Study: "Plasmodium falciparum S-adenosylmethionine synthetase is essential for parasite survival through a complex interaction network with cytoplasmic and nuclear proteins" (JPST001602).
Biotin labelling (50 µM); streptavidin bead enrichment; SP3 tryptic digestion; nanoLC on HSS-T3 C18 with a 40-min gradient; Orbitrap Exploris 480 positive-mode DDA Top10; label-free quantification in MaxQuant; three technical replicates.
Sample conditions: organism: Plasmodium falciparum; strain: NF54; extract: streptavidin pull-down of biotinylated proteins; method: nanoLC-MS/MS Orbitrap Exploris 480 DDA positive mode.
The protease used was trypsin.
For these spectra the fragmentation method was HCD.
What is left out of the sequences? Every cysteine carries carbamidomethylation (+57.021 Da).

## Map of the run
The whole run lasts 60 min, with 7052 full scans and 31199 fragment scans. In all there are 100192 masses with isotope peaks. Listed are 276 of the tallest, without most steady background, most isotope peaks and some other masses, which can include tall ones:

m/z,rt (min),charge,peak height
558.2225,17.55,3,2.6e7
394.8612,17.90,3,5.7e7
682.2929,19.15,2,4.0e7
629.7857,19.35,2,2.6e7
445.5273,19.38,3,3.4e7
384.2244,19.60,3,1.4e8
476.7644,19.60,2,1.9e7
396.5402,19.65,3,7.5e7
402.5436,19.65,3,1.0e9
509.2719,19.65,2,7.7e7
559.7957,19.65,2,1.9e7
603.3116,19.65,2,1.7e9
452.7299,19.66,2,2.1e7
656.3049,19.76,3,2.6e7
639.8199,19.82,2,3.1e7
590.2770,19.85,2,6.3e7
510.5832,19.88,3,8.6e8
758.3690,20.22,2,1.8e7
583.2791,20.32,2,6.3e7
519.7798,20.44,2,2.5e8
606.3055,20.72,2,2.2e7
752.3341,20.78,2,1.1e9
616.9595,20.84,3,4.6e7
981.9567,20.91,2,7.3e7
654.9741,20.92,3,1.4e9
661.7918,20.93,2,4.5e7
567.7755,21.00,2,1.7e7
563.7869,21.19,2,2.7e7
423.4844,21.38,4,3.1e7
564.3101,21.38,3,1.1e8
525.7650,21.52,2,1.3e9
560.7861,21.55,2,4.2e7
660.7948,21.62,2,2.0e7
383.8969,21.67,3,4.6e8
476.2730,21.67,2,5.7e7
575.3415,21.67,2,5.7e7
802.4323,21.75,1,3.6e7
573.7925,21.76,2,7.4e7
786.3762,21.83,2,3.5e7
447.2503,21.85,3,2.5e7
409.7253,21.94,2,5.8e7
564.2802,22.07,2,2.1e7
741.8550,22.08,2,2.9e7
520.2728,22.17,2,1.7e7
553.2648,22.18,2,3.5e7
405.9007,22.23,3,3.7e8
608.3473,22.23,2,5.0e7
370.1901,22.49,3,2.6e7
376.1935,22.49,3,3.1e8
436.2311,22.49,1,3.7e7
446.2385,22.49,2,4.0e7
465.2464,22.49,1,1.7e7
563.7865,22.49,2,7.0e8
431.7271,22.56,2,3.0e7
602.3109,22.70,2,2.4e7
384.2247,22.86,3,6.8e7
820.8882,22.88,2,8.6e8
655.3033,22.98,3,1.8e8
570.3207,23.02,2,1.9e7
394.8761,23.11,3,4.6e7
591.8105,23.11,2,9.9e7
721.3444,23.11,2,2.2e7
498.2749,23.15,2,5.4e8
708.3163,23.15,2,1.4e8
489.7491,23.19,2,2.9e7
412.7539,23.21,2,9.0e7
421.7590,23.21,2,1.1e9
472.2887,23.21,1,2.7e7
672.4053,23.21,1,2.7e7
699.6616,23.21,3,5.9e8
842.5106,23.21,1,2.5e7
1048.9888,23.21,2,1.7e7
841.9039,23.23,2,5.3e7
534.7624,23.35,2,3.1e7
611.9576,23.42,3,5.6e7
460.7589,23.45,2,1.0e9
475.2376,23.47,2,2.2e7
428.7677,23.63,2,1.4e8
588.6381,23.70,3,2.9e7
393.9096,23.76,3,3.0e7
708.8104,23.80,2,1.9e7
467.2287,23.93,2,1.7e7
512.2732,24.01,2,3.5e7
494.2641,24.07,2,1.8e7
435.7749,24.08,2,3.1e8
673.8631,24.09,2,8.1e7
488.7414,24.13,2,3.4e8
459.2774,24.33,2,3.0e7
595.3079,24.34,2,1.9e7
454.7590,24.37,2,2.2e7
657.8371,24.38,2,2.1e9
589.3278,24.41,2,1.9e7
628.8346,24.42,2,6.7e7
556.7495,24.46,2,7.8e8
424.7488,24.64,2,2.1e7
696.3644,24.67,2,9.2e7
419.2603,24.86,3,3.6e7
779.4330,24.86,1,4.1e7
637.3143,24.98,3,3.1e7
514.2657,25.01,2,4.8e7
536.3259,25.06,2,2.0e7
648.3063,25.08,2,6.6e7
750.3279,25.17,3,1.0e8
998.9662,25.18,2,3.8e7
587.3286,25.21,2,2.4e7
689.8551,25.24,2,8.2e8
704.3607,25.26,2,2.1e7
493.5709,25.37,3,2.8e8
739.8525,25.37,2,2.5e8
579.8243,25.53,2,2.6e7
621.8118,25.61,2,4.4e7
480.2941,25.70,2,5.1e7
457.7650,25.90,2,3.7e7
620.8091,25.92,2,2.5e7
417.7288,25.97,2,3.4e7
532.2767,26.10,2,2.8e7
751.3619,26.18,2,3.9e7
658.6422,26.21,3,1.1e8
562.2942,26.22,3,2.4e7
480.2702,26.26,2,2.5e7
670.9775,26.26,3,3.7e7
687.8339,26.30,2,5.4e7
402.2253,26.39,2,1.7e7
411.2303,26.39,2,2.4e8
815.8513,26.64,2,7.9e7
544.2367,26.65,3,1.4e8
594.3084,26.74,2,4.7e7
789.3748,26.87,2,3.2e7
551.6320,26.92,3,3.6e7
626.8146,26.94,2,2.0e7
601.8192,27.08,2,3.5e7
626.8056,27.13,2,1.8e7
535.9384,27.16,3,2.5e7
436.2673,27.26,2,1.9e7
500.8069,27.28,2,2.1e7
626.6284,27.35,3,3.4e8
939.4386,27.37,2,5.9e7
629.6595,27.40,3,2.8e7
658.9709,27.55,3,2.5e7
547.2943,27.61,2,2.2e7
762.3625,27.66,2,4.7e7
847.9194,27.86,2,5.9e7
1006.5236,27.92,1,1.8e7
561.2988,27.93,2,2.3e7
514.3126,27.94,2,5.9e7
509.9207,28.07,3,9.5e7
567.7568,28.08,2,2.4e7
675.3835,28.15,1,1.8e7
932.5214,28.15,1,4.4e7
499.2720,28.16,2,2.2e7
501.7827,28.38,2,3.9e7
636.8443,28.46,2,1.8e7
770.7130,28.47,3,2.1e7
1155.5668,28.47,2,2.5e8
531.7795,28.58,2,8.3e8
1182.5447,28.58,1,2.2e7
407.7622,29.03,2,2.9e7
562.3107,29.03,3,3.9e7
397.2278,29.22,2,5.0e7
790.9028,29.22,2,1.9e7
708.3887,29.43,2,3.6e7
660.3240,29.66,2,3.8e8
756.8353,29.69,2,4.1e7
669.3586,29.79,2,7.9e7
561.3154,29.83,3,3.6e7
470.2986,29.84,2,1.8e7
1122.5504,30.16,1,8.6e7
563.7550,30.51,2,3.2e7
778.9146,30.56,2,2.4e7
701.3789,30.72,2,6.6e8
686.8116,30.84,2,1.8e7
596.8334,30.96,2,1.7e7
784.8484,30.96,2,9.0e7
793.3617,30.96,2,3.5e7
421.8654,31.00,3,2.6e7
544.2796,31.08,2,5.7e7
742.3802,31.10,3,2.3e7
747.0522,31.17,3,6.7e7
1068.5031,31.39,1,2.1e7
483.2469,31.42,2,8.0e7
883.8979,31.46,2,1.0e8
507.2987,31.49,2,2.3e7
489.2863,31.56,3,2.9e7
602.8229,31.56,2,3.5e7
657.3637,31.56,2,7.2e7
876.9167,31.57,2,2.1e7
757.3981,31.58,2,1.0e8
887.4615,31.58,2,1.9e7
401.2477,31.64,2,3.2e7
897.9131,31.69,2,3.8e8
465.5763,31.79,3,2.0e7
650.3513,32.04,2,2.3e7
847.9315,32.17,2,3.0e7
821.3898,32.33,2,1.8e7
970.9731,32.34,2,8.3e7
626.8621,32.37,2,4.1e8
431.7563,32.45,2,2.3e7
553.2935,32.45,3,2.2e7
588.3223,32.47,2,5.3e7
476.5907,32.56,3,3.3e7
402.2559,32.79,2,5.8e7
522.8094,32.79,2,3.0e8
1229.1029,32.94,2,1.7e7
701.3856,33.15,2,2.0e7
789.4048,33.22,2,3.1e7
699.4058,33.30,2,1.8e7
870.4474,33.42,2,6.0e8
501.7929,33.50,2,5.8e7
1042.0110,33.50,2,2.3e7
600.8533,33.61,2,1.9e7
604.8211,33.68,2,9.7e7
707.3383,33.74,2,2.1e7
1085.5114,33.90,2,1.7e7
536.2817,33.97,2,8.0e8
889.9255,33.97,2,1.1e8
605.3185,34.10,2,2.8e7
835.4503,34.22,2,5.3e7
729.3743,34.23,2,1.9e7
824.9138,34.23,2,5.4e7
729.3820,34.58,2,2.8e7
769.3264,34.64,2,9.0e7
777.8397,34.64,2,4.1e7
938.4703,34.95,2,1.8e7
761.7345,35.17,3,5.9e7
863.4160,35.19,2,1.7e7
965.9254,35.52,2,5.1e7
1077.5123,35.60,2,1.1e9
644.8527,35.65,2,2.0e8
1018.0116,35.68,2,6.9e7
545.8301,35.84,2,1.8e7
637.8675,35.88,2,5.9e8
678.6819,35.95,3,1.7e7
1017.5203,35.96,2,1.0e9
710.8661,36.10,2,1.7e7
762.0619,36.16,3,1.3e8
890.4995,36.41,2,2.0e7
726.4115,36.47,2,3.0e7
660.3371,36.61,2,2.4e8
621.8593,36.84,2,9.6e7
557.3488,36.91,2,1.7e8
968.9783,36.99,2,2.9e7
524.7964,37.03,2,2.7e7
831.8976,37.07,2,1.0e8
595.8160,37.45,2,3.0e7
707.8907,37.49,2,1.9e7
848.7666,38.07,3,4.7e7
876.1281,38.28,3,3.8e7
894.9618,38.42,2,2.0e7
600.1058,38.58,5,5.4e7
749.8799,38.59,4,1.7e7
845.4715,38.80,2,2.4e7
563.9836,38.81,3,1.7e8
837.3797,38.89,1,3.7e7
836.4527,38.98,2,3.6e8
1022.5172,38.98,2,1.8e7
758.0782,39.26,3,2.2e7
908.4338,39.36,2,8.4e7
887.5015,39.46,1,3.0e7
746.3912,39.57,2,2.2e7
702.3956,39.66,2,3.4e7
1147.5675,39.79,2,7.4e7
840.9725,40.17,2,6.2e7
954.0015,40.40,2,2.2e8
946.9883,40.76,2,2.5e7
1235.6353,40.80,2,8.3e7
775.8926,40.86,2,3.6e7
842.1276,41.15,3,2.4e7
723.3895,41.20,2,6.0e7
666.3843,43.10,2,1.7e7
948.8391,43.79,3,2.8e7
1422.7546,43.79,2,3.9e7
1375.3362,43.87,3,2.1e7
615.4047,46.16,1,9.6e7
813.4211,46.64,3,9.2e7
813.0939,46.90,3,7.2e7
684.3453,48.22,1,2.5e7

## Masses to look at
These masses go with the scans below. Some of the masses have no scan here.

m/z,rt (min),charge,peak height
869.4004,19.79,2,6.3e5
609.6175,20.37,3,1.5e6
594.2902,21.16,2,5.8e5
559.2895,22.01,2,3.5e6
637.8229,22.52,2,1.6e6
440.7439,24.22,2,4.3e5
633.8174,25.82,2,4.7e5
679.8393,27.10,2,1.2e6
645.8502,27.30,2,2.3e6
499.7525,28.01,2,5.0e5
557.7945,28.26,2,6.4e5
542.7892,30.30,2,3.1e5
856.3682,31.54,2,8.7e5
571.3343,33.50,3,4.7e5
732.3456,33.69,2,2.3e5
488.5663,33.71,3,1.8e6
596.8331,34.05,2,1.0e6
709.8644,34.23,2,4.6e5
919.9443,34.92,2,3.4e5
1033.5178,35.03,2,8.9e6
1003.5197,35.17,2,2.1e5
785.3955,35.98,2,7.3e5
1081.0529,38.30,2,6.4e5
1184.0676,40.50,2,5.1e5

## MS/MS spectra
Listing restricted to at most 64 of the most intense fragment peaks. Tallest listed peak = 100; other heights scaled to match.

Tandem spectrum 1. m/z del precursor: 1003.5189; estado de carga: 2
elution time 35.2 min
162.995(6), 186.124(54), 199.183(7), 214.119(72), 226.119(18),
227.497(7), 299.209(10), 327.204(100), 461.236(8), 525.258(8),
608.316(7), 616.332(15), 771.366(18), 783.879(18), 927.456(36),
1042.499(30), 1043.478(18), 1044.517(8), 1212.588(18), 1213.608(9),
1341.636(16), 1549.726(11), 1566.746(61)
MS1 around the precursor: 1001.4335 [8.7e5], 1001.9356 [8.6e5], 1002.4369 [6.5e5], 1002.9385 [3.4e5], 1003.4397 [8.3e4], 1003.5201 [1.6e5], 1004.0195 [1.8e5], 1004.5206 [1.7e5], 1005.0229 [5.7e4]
Interpretation: NVLLPQEGLN[Deamidated]GVYFENAK - 99%
Peak labels: b3 = 327.204, b2 = 214.119, y14 = 1566.746, a2 = 186.124, y8 = 927.456, y9 = 1042.499, y14^2 = 783.879, y11 = 1212.588, y6 = 771.366, int. PQ = 226.119, y12 = 1341.636, y14-NH3 = 1549.726, a3 = 299.209, y4 = 461.236

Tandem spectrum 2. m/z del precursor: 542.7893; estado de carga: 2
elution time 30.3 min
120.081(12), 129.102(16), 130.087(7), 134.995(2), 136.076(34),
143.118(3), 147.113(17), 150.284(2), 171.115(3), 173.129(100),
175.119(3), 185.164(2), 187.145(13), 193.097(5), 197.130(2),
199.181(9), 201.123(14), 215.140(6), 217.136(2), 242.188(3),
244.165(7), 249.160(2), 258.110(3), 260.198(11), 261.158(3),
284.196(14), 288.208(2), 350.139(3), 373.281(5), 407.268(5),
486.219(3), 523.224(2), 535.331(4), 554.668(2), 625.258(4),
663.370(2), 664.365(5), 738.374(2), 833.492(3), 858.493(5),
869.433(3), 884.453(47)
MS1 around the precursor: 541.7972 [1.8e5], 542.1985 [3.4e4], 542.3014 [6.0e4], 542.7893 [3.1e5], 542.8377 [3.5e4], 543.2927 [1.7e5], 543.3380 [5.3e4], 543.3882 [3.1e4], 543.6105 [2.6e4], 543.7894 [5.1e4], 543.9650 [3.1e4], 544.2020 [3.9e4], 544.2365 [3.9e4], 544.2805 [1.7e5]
Interpretation: SIGYEQFLK - 99%
Peak labels: a2 = 173.129, y7 = 884.453, Y immonium = 136.076, y1 = 147.113, y1-H2O = 129.102, b2 = 201.123, F immonium = 120.081, y2 = 260.198, y1-NH3 = 130.087, y3 = 407.268, y5 = 664.365, y4 = 535.331, y2-H2O = 242.188, int. IG-CO = 143.118, int. IG = 171.115, int. EQ = 258.110

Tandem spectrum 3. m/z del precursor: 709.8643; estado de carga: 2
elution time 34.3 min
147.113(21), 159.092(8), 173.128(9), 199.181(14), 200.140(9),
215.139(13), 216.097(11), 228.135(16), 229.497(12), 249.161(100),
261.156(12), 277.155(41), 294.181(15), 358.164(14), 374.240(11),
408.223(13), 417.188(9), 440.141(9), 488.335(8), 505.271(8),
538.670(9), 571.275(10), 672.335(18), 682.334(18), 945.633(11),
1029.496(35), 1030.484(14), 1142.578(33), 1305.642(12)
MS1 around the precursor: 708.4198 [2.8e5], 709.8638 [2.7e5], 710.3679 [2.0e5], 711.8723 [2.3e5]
Interpretation: IYIDEITYNFK - 99%
Peak labels: a2 = 249.161, b2 = 277.155, y8 = 1029.496, y9 = 1142.578, y1 = 147.113, y5 = 672.335, y2 = 294.181, int. IDE = 358.164, int. IT = 215.139, y3 = 408.223, y10 = 1305.642, b4 = 505.271

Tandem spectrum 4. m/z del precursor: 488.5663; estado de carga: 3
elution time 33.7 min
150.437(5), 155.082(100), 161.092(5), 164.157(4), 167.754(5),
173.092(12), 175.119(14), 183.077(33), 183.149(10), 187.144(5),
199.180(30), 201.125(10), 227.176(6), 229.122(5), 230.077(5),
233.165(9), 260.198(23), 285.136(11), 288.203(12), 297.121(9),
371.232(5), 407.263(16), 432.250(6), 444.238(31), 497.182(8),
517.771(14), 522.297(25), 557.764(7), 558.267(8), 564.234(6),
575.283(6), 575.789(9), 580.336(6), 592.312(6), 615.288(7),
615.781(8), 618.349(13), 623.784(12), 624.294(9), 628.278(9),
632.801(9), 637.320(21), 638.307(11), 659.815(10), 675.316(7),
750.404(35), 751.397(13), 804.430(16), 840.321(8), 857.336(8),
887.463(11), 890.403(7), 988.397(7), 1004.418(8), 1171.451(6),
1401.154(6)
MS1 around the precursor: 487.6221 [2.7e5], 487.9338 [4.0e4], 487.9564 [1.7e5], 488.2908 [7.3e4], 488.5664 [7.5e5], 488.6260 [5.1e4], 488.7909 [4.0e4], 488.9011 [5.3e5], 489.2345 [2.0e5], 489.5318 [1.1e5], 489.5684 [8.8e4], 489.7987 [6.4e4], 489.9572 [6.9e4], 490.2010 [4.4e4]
Interpretation: EANDFHLDDFLK - 99%
Peak labels: y6 = 750.404, b2-H2O = 183.077, y7^2 = 444.238, y4 = 522.297, y2 = 260.198, y5 = 637.320, y3 = 407.263, y8^2 = 517.771, y10-NH3^2 = 623.784, a2 = 173.092, y7 = 887.463, b3-H2O = 297.121, y9^2 = 575.283

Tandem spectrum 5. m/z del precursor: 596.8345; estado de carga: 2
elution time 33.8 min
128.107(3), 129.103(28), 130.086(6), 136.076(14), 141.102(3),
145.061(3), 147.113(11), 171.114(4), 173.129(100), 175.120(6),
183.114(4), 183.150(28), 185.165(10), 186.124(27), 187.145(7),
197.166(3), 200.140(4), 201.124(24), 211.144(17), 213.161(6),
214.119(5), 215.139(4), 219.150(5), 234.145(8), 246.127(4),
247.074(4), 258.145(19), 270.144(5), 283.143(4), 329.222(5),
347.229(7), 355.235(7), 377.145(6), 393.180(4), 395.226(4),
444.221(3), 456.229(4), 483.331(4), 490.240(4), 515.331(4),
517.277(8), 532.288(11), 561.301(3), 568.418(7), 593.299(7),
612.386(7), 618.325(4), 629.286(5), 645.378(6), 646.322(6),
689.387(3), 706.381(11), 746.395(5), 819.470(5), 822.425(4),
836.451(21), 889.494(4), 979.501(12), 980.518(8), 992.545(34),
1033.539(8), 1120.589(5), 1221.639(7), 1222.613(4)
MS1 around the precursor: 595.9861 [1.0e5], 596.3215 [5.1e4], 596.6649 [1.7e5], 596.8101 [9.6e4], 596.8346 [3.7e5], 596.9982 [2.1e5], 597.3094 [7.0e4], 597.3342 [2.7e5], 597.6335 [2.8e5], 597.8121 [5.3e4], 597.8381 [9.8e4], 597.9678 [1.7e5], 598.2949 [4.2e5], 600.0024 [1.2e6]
Interpretation: SIGVFDNIISK - 99%
Peak labels: a2 = 173.129, y9 = 992.545, y1-H2O = 129.103, b2 = 201.124, y7 = 836.451, b3 = 258.145, y1 = 147.113, y2 = 234.145, y3 = 347.229, y1-NH3 = 130.086, int. FDN = 377.145, y3-H2O = 329.222, b2-H2O = 183.114, y6 = 689.387

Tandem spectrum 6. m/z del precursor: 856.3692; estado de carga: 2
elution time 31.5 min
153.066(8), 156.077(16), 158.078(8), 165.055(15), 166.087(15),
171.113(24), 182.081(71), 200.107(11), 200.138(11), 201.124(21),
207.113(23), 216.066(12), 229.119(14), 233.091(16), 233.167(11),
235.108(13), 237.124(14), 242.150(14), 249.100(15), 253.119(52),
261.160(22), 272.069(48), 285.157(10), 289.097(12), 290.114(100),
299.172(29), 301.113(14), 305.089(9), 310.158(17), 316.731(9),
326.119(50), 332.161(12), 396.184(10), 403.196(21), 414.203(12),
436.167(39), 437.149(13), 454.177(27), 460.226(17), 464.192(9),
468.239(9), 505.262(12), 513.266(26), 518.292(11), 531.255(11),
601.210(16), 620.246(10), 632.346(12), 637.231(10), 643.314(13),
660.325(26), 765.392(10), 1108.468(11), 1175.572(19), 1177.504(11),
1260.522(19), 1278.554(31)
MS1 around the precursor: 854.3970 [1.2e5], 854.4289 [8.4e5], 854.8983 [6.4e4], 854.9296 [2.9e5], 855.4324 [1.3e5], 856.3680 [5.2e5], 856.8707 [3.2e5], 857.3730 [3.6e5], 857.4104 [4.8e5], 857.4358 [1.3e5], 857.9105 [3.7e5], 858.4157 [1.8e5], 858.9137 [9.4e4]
Interpretation: VEGNLFSCGSGSTYAY - 90%
Peak labels: y1 = 182.081, y2 = 253.119, b13-H2O = 1278.554, b5 = 513.266, b6 = 660.325, a2 = 201.124, int. EGN = 301.113, b2 = 229.119, b6-NH3 = 643.314, y2-H2O = 235.108, b11 = 1108.468, b12-H2O = 1177.504, int. GNL = 285.157, int. SCG = 305.089

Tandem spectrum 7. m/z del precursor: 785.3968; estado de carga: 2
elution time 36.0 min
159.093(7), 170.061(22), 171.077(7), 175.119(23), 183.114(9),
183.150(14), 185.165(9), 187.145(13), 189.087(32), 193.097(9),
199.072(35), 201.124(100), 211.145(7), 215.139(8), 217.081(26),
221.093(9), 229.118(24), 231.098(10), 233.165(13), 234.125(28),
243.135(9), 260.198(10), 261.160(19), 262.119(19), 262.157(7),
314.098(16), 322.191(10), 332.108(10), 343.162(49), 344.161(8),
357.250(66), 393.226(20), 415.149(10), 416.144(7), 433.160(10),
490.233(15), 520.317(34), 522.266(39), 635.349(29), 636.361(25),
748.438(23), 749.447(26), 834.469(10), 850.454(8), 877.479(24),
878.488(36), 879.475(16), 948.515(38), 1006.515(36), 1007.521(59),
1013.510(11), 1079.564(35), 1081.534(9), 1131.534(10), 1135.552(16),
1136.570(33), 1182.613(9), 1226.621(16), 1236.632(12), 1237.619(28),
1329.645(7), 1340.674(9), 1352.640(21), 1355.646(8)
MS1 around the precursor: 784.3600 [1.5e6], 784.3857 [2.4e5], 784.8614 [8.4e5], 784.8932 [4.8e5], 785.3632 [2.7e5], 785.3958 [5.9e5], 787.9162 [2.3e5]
Interpretation: DINFMNSNIYPIK selected as M+1 - 99%
Peak labels: a2 = 201.124, y3 = 357.250, b3 = 343.162, y8 = 948.515, y9 = 1079.564, y4 = 520.317, b2 = 229.118, y10 = 1226.621, b4 = 490.233, y7 = 834.469, y2 = 260.198, y11 = 1340.674

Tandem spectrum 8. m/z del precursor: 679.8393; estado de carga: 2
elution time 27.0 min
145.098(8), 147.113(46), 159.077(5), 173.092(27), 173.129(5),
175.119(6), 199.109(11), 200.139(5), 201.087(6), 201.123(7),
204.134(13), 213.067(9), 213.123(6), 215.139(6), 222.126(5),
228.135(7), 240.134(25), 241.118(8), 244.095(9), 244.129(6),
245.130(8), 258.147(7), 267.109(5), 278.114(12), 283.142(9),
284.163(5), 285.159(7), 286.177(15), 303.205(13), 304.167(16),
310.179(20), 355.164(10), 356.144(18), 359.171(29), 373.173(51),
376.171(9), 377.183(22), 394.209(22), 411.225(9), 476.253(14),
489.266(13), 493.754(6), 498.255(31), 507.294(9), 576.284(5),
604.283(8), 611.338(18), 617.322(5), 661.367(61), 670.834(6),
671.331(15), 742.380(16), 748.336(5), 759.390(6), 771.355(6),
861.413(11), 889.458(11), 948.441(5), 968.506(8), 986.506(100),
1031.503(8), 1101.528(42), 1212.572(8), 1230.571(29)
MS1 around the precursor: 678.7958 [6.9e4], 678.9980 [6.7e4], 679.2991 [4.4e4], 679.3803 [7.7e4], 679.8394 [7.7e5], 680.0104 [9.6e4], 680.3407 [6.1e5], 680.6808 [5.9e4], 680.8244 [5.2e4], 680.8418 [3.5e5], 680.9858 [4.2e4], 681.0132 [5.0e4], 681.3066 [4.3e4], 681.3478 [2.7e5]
Interpretation: KEDPFMLSTYK - 99%
Peak labels: y8 = 986.506, b3 = 373.173, y1 = 147.113, y9 = 1101.528, y4 = 498.255, y10 = 1230.571, b2-H2O = 240.134, y2 = 310.179, b3-NH3 = 356.144, y5 = 611.338, y6 = 742.380, prec-NH3^2 = 671.331, y7 = 889.458, b7 = 861.413, b3-H2O = 355.164, y3 = 411.225, int. PFM = 376.171, b9-H2O = 1031.503, b10 = 1212.572, int. PF = 245.130, b2-NH3 = 241.118, y8-H2O = 968.506, b2 = 258.147, int. LS = 201.123, prec-H2O^2 = 670.834, y8^2 = 493.754, int. LS-CO = 173.129, b8 = 948.441, int. PFMLS = 576.284, b6 = 748.336

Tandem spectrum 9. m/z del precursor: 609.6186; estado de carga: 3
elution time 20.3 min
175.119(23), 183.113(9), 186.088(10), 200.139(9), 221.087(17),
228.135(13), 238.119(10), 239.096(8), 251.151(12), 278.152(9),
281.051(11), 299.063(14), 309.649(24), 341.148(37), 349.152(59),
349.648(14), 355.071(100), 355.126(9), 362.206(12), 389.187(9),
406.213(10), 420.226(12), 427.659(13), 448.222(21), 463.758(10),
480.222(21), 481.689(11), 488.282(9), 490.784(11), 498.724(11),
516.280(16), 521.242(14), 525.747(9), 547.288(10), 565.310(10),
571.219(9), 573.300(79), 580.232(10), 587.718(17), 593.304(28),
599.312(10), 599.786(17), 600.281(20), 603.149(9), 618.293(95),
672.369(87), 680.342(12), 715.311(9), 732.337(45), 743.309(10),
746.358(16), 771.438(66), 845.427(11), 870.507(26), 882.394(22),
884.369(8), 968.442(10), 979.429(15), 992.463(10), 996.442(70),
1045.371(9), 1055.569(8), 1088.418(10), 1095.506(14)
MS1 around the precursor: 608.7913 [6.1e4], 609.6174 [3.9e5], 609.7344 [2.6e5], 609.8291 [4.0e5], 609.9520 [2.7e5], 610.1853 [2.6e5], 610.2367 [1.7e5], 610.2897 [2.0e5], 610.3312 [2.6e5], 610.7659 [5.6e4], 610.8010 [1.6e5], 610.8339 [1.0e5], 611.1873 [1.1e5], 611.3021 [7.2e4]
Interpretation: LNDHISSDNVNPDQMK - 99%
Peak labels: y5 = 618.293, b9 = 996.442, y6 = 732.337, int. PDQ = 341.148, b5 = 593.304, y5^2 = 309.649, b8 = 882.394, b4 = 480.222, y5-H2O = 600.281, y4 = 521.242, b10 = 1095.506, b2 = 228.135, b6 = 680.342, b9^2 = 498.724, a5 = 565.310, a9 = 968.442, y3 = 406.213, a2 = 200.139, y2 = 278.152, y3-NH3 = 389.187, y6-NH3 = 715.311

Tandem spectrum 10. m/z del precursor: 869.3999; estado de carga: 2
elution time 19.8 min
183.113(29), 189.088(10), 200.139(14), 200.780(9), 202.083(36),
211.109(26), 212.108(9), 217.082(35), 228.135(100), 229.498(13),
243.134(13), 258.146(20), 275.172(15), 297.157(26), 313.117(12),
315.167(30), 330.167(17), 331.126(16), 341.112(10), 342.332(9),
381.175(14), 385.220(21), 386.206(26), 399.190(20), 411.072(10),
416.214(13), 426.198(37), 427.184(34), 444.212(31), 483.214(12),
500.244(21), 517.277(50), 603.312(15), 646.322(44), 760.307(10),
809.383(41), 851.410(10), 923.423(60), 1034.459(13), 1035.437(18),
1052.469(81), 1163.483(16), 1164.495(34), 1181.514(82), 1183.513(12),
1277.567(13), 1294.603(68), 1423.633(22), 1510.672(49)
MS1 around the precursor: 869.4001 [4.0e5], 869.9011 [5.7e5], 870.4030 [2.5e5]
Interpretation: LNSELEENYENQQK - 99%
Peak labels: b2 = 228.135, y9 = 1181.514, y8 = 1052.469, y10 = 1294.603, y7 = 923.423, y4 = 517.277, y12 = 1510.672, y5 = 646.322, y6 = 809.383, b4-H2O = 426.198, int. NS = 202.083, int. SE = 217.082, b4-NH3 = 427.184, y9-NH3 = 1164.495, b4 = 444.212, b3 = 315.167, b3-H2O = 297.157, y3-NH3 = 386.206, b2-NH3 = 211.109, y11 = 1423.633, y3-H2O = 385.220, y4-NH3 = 500.244, y2-NH3 = 258.146, y8-NH3 = 1035.437, int. SEL = 330.167, y9-H2O = 1163.483, int. NSE = 331.126, y2 = 275.172, a2 = 200.139, a4 = 416.214, y10-NH3 = 1277.567, int. EL = 243.134, y8-H2O = 1034.459, int. NSE-H2O = 313.117, int. SE-CO = 189.088

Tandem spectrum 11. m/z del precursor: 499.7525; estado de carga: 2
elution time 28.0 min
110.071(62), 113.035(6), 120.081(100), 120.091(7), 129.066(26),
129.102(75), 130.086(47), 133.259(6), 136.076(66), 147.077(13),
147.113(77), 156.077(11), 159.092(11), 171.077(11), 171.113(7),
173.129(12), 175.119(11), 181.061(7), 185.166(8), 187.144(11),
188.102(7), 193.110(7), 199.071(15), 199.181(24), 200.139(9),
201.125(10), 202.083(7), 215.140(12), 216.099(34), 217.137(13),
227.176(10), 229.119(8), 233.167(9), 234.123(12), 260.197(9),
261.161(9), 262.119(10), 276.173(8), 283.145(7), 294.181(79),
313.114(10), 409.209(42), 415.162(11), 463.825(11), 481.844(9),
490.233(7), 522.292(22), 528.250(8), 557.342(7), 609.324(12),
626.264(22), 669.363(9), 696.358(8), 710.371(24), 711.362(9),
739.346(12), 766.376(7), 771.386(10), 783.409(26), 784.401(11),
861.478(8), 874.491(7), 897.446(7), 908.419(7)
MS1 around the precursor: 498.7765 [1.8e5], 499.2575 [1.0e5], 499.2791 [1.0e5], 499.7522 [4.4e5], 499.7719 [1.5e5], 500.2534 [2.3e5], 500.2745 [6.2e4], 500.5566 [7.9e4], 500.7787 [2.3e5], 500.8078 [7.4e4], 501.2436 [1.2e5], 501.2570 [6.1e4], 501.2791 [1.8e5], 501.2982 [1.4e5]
Interpretation: TNNFIDFK - 99%
Peak labels: F immonium = 120.081, y2 = 294.181, y1 = 147.113, y1-H2O = 129.102, y1-NH3 = 130.086, y3 = 409.209, b2 = 216.099, y6 = 783.409, y4 = 522.292, b2-NH3 = 199.071, int. NF-CO = 234.123, int. NF = 262.119, int. ID-CO = 201.125, b3-NH3 = 313.114, y5 = 669.363, int. FI-CO = 233.167, int. FI = 261.161, y2-H2O = 276.173, int. ID = 229.119, int. NFID = 490.233, y6-NH3 = 766.376, a2 = 188.102, y7 = 897.446

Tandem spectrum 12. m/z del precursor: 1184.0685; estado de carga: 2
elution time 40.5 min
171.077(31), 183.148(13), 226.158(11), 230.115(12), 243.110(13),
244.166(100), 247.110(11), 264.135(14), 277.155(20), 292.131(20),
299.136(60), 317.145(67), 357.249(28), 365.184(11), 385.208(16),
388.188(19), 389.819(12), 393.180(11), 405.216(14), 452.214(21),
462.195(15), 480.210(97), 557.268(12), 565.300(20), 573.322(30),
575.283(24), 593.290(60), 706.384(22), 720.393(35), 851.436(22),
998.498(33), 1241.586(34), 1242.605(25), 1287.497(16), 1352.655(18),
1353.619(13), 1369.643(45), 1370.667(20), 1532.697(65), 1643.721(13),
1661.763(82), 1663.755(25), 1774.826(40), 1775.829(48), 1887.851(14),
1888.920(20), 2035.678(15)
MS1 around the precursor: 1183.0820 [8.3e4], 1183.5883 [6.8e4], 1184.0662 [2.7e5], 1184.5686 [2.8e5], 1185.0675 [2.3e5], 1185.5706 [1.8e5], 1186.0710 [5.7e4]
Interpretation: STQYLIEYQNEFMFSELPK - 99%
Peak labels: y2 = 244.166, b4 = 480.210, y13 = 1661.763, b3 = 317.145, y12 = 1532.697, b5 = 593.290, b3-H2O = 299.136, y14 13C = 1775.829, b11 = 1369.643, y14 = 1774.826, y6 = 720.393, y10 = 1241.586, b8 = 998.498, b2-H2O = 171.077, y5 = 573.322, y3 = 357.249, b5-H2O = 575.283, y7 = 851.436, b6 = 706.384, a4 = 452.214, a5 = 565.300, int. YL = 277.155, int. QY = 292.131, b4-H2O = 462.195, int. QY-CO = 264.135, int. QYL = 405.216, int. QN = 243.110, y13-H2O = 1643.721, int. TQ = 230.115, int. TQY = 393.180

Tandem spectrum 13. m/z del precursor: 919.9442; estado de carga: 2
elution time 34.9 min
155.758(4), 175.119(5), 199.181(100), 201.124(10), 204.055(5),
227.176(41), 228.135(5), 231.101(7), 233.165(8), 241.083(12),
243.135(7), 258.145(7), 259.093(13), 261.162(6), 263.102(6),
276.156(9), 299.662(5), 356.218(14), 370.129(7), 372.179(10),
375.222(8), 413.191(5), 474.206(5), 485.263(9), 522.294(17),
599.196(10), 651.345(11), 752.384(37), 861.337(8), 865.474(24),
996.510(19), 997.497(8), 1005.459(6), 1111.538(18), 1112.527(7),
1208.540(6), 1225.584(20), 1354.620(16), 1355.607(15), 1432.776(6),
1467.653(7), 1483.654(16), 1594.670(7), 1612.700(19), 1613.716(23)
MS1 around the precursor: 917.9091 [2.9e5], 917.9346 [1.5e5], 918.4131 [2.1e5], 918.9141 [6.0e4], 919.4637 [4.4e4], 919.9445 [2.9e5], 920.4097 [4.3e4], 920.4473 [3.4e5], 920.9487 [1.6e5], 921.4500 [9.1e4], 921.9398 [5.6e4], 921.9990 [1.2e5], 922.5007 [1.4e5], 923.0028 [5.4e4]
Interpretation: IIEEENDMITEFVEK - 99%
Peak labels: a2 = 199.181, b2 = 227.176, y6 = 752.384, y7 = 865.474, y13 13C = 1613.716, y10 = 1225.584, y13 = 1612.700, y8 = 996.510, y9 = 1111.538, y4 = 522.294, y12 = 1483.654, y11 = 1354.620, b3 = 356.218, int. EE = 259.093, int. EE-H2O = 241.083, int. IEE = 372.179, y2 = 276.156, b4 = 485.263, y3 = 375.222, y2-H2O = 258.145, int. IE = 243.135, y10-NH3 = 1208.540, int. NDMI = 474.206

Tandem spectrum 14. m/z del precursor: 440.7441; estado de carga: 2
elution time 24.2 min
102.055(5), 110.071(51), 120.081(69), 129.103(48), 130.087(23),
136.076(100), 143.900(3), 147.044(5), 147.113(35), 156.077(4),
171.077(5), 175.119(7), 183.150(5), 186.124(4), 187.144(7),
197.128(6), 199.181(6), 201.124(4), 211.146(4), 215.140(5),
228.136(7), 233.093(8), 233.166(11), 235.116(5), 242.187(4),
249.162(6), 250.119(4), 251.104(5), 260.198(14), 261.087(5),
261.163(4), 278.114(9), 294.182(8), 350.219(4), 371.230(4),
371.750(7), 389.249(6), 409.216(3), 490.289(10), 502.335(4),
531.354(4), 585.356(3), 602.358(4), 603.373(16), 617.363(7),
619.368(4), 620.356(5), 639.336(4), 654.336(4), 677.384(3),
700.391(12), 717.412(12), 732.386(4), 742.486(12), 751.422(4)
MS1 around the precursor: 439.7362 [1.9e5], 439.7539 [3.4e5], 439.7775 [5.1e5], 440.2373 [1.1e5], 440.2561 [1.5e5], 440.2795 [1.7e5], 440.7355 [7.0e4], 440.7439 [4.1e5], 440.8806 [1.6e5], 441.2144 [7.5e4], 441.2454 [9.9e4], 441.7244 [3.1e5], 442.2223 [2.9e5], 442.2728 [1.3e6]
Interpretation: YNLTELK - 98%
Peak labels: Y immonium = 136.076, y1-H2O = 129.103, y1 = 147.113, y1-NH3 = 130.087, y5 = 603.373, y2 = 260.198, y6 = 717.412, y6-NH3 = 700.391, y4 = 490.289, b2 = 278.114, b2-NH3 = 261.087, E immonium = 102.055, y3-H2O = 371.230, a2 = 250.119, y2-H2O = 242.187

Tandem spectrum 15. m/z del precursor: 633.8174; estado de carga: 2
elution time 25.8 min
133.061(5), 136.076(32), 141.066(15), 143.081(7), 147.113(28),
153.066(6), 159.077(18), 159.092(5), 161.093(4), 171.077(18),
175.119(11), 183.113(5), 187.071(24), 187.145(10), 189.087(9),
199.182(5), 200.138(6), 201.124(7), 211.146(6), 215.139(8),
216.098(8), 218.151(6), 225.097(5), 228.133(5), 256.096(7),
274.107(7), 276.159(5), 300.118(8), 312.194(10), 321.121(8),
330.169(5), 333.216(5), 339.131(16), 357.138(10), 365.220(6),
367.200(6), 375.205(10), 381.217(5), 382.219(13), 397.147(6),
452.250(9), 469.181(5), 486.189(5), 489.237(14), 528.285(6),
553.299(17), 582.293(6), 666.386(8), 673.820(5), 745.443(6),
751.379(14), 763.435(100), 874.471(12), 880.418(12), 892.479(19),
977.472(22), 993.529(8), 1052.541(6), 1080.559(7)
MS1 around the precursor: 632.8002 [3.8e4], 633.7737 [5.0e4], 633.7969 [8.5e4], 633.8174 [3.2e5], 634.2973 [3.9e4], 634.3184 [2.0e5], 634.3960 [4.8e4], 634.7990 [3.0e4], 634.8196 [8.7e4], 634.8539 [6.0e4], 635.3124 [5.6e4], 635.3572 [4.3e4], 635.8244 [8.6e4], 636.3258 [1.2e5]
Interpretation: ADSTEPLTSFAK - 99%
Peak labels: y7 = 763.435, y1 = 147.113, b2 = 187.071, y8 = 892.479, int. ST-H2O = 171.077, a2 = 159.077, y5 = 553.299, y7^2 = 382.219, y8-H2O = 874.471, b4-H2O = 357.138, int. PLT = 312.194, int. LT-CO = 187.145, y4 = 452.250, int. ST = 189.087, y6 = 666.386, y9 = 993.529, int. LT = 215.139, y10 = 1080.559, b3-H2O = 256.096, y2-NH3 = 201.124, b3 = 274.107, y2-H2O = 200.138, y2 = 218.151, y3 = 365.220, int. PL = 211.146, b5-H2O = 486.189, int. ST-CO = 161.093

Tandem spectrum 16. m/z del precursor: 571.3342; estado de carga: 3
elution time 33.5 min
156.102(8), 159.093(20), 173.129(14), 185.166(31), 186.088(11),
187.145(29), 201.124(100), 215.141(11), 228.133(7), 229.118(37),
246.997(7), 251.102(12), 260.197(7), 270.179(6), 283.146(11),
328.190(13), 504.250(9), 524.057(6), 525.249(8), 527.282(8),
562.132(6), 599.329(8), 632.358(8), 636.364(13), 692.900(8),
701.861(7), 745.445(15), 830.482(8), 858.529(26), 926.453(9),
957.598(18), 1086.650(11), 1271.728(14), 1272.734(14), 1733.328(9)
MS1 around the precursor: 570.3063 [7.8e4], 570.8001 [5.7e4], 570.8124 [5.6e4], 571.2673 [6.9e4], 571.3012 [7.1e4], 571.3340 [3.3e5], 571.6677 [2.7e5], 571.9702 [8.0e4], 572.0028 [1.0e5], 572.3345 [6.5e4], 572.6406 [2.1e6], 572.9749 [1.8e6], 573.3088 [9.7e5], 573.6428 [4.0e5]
Interpretation: DIVIGQEVIIEEVKK - 99%
Peak labels: a2 = 201.124, b2 = 229.118, y7 = 858.529, y8 = 957.598, y6 = 745.445, y11 13C = 1272.734, y11 = 1271.728, y11^2 = 636.364, b3 = 328.190, y9 = 1086.650, int. GQ = 186.088, y10-NH3^2 = 599.329, y5 = 632.358, y12^2 = 692.900, int. VIG = 270.179

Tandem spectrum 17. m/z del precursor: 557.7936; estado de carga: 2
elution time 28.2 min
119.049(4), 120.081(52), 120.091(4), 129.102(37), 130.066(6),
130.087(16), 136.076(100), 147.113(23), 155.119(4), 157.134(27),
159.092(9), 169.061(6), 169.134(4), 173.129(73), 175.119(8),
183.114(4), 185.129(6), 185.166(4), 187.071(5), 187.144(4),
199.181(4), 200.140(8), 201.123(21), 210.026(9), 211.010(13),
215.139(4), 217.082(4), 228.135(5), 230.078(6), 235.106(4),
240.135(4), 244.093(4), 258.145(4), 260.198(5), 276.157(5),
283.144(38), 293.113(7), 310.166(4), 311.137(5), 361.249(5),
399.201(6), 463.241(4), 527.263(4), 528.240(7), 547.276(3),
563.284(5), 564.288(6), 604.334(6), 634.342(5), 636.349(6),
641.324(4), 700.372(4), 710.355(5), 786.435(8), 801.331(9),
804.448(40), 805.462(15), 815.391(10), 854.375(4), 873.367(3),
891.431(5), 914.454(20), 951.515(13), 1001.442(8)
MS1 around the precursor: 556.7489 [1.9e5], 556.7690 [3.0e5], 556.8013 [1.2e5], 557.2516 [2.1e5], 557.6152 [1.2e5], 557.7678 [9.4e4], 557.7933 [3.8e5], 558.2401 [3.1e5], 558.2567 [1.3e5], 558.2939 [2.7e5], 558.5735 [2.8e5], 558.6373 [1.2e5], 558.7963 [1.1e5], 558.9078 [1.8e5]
Interpretation: YFSINETIK - 99%
Peak labels: Y immonium = 136.076, int. SI-CO = 173.129, F immonium = 120.081, y7 = 804.448, a2 = 283.144, y1-H2O = 129.102, y1 = 147.113, int. SI = 201.123, y1-NH3 = 130.087, y8 = 951.515, y7-H2O = 786.435, int. IN-CO = 200.140, y5 = 604.334, b2 = 311.137, int. IN = 228.135, y2 = 260.198, y3 = 361.249, int. TI = 215.139, int. FS = 235.106, int. NE = 244.093, int. TI-CO = 187.144, int. SI-H2O = 183.114

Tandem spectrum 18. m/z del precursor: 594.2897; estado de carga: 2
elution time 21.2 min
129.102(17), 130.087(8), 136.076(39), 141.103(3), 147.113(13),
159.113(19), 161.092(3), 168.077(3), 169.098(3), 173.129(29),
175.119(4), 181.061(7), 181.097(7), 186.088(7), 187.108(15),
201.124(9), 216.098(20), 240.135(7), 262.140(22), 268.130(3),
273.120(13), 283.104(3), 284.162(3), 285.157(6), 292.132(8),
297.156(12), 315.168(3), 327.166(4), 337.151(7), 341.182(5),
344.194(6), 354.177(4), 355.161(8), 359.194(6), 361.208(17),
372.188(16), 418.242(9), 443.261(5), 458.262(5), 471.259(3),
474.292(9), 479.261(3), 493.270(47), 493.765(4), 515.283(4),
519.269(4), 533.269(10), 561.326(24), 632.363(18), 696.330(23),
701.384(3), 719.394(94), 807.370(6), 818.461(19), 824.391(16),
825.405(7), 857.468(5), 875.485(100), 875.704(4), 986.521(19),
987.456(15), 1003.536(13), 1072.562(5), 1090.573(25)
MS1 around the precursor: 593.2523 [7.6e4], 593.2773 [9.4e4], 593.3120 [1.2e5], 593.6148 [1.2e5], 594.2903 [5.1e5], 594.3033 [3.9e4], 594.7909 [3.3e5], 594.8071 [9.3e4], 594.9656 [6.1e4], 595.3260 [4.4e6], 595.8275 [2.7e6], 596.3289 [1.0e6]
Interpretation: SLYQYDAATR - 95%
Peak labels: Y immonium = 136.076, a2 = 173.129, y6 = 696.330, y7 = 824.391, y8 = 987.456, y5 = 533.269, b2 = 201.124, y4 = 418.242, y7-NH3 = 807.370, y1 = 175.119

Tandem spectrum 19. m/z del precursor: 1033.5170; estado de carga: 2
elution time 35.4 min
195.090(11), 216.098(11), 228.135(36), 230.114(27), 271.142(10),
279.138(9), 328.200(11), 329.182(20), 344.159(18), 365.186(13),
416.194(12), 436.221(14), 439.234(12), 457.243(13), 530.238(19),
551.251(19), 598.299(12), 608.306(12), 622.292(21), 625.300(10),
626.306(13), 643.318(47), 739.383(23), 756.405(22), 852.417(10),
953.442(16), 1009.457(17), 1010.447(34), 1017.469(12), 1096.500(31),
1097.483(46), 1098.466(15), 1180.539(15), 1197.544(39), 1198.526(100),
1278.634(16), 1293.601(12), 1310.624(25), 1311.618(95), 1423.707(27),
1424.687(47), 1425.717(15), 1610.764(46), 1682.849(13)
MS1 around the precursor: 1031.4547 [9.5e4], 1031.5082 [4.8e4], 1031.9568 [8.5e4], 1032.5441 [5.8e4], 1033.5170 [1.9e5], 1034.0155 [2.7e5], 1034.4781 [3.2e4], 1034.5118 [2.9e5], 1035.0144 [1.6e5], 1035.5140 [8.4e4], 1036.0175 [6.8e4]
Interpretation: unassigned

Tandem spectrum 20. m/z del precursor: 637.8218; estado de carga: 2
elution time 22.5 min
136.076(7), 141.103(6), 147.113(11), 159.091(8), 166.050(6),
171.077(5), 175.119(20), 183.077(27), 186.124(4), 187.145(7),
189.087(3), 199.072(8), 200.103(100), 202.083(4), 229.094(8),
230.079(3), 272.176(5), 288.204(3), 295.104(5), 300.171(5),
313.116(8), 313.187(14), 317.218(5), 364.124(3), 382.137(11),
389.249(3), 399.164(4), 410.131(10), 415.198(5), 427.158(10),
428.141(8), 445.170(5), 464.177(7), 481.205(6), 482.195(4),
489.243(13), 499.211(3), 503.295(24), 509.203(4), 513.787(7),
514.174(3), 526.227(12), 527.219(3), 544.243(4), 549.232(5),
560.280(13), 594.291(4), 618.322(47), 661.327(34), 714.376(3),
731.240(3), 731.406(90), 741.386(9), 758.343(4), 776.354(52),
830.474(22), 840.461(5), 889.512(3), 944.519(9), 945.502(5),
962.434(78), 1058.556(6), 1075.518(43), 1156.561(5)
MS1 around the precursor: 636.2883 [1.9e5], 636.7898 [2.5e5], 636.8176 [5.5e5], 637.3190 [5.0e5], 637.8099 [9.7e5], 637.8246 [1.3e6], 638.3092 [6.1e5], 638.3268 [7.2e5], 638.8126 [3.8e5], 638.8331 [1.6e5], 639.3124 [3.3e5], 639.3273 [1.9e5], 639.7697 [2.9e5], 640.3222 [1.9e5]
Interpretation: ESNNVIDNTIR - 99%
Peak labels: y6 = 731.406, y5 = 618.322, y4 = 503.295, y7 = 830.474, y1 = 175.119, b5-H2O = 526.227, b4-H2O = 427.158, y8 = 944.519, b2-H2O = 199.072, b4-NH3 = 428.141, b3-H2O = 313.116, y9 = 1058.556, b4 = 445.170, y3 = 389.249, a2 = 189.087, y6-NH3 = 714.376, y2 = 288.204

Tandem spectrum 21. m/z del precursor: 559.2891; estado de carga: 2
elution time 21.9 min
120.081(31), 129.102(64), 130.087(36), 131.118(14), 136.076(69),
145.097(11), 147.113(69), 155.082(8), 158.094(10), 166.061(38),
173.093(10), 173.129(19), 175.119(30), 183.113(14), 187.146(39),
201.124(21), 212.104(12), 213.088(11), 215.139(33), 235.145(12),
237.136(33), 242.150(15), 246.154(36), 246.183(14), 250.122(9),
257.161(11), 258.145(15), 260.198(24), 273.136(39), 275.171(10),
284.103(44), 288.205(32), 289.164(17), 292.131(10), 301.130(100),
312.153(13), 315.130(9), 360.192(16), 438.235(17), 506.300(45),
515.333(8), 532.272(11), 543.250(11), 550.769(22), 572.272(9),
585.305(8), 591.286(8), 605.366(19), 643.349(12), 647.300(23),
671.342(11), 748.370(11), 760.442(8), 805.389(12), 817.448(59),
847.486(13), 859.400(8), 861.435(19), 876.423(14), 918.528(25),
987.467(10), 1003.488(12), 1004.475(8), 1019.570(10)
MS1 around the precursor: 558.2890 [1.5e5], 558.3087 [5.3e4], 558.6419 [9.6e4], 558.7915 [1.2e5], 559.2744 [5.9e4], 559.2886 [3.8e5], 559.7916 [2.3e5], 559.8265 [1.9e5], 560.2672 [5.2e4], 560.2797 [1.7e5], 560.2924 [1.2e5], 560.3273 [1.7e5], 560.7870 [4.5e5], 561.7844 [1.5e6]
Interpretation: IQQYFYQK - 99%
Peak labels: y1 = 147.113, Y immonium = 136.076, y1-H2O = 129.102, y1-NH3 = 130.087, F immonium = 120.081, prec-NH3^2 = 550.769, y3 = 438.235, b2 = 242.150, y2-NH3 = 258.145, y6 = 876.423, y5 = 748.370, y2-H2O = 257.161, y2 = 275.171, y7-NH3 = 987.467, y7 = 1004.475, y6-NH3 = 859.400, y4 = 585.305

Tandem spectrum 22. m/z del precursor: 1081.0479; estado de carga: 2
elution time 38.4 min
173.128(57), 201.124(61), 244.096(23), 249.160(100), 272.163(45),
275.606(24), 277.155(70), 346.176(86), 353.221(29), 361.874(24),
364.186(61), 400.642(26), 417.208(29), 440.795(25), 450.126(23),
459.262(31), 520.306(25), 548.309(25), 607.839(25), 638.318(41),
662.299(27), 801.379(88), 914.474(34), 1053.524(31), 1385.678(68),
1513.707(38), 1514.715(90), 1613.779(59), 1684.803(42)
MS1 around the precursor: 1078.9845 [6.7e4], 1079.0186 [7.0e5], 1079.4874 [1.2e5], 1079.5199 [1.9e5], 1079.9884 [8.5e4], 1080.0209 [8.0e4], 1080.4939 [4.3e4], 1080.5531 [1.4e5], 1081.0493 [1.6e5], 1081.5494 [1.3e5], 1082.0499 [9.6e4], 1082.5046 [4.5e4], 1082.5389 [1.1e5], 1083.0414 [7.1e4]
Interpretation: YLSIAVEN[Deamidated]DIQIYNFETK - 75%; or YLSIAVENDIQ[Deamidated]IYNFETK - 10%
The peaks do not settle the modification site.
Peak labels for the leading candidate: a2 = 249.160, y12 = 1514.715, y6 = 801.379, b3-H2O = 346.176, b2 = 277.155, y11 = 1385.678, b3 = 364.186, int. LS = 201.124, y13 = 1613.779, int. LS-CO = 173.128, int. SIA = 272.163, y14 = 1684.803, y5 = 638.318, y7 = 914.474, b4-H2O = 459.262, b5 = 548.309

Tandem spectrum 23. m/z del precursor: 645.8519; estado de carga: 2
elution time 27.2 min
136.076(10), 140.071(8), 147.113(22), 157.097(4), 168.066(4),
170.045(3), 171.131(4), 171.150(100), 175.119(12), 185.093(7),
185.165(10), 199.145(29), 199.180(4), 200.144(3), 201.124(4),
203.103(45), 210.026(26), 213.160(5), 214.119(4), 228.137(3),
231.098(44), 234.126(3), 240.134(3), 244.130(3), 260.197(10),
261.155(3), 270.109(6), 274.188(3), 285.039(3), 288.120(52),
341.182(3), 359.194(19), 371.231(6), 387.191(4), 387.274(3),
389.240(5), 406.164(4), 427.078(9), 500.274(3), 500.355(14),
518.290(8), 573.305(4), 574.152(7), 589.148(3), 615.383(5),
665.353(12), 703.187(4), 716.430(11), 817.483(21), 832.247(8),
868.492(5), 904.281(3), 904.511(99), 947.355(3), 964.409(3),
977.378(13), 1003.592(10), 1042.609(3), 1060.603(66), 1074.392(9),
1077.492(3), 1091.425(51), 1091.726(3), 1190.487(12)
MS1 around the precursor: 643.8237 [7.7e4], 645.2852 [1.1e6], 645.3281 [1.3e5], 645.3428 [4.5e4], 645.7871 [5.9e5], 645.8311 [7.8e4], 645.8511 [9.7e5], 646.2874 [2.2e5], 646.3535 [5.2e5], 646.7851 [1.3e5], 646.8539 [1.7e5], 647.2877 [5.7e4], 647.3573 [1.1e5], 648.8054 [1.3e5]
Interpretation: TEGVSTTDLIVR - 99%
Peak labels: y8 = 904.511, y10 = 1060.603, b3 = 288.120, a2 = 203.103, b2 = 231.098, y7 = 817.483, a4 = 359.194, y4 = 500.355, y1 = 175.119, y6 = 716.430, y9 = 1003.592, int. IV-CO = 185.165, b3-H2O = 270.109, int. IV = 213.160, y5 = 615.383, int. GV = 157.097, b4 = 387.191, int. GVS = 244.130, y3 = 387.274, y2 = 274.188

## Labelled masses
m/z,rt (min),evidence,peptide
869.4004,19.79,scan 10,LNSELEENYENQQK
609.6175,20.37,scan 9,LNDHISSDNVNPDQMK
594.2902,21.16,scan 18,SLYQYDAATR
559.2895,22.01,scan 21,IQQYFYQK
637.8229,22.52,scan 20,ESNNVIDNTIR
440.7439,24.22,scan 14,YNLTELK
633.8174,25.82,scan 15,ADSTEPLTSFAK
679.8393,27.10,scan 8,KEDPFMLSTYK
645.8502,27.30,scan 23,TEGVSTTDLIVR
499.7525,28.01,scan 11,TNNFIDFK
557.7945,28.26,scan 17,YFSINETIK
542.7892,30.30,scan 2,SIGYEQFLK
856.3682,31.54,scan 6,VEGNLFSCGSGSTYAY
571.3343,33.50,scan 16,DIVIGQEVIIEEVKK
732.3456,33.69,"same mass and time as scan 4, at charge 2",EANDFHLDDFLK
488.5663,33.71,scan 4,EANDFHLDDFLK
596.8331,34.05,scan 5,SIGVFDNIISK
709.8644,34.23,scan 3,IYIDEITYNFK
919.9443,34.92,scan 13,IIEEENDMITEFVEK
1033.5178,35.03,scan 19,unknown
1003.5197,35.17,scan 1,NVLLPQEGLN[Deamidated]GVYFENAK
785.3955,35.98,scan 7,DINFMNSNIYPIK selected as M+1
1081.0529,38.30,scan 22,YLSIAVEN[Deamidated]DIQIYNFETK (site uncertain)
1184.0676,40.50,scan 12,STQYLIEYQNEFMFSELPK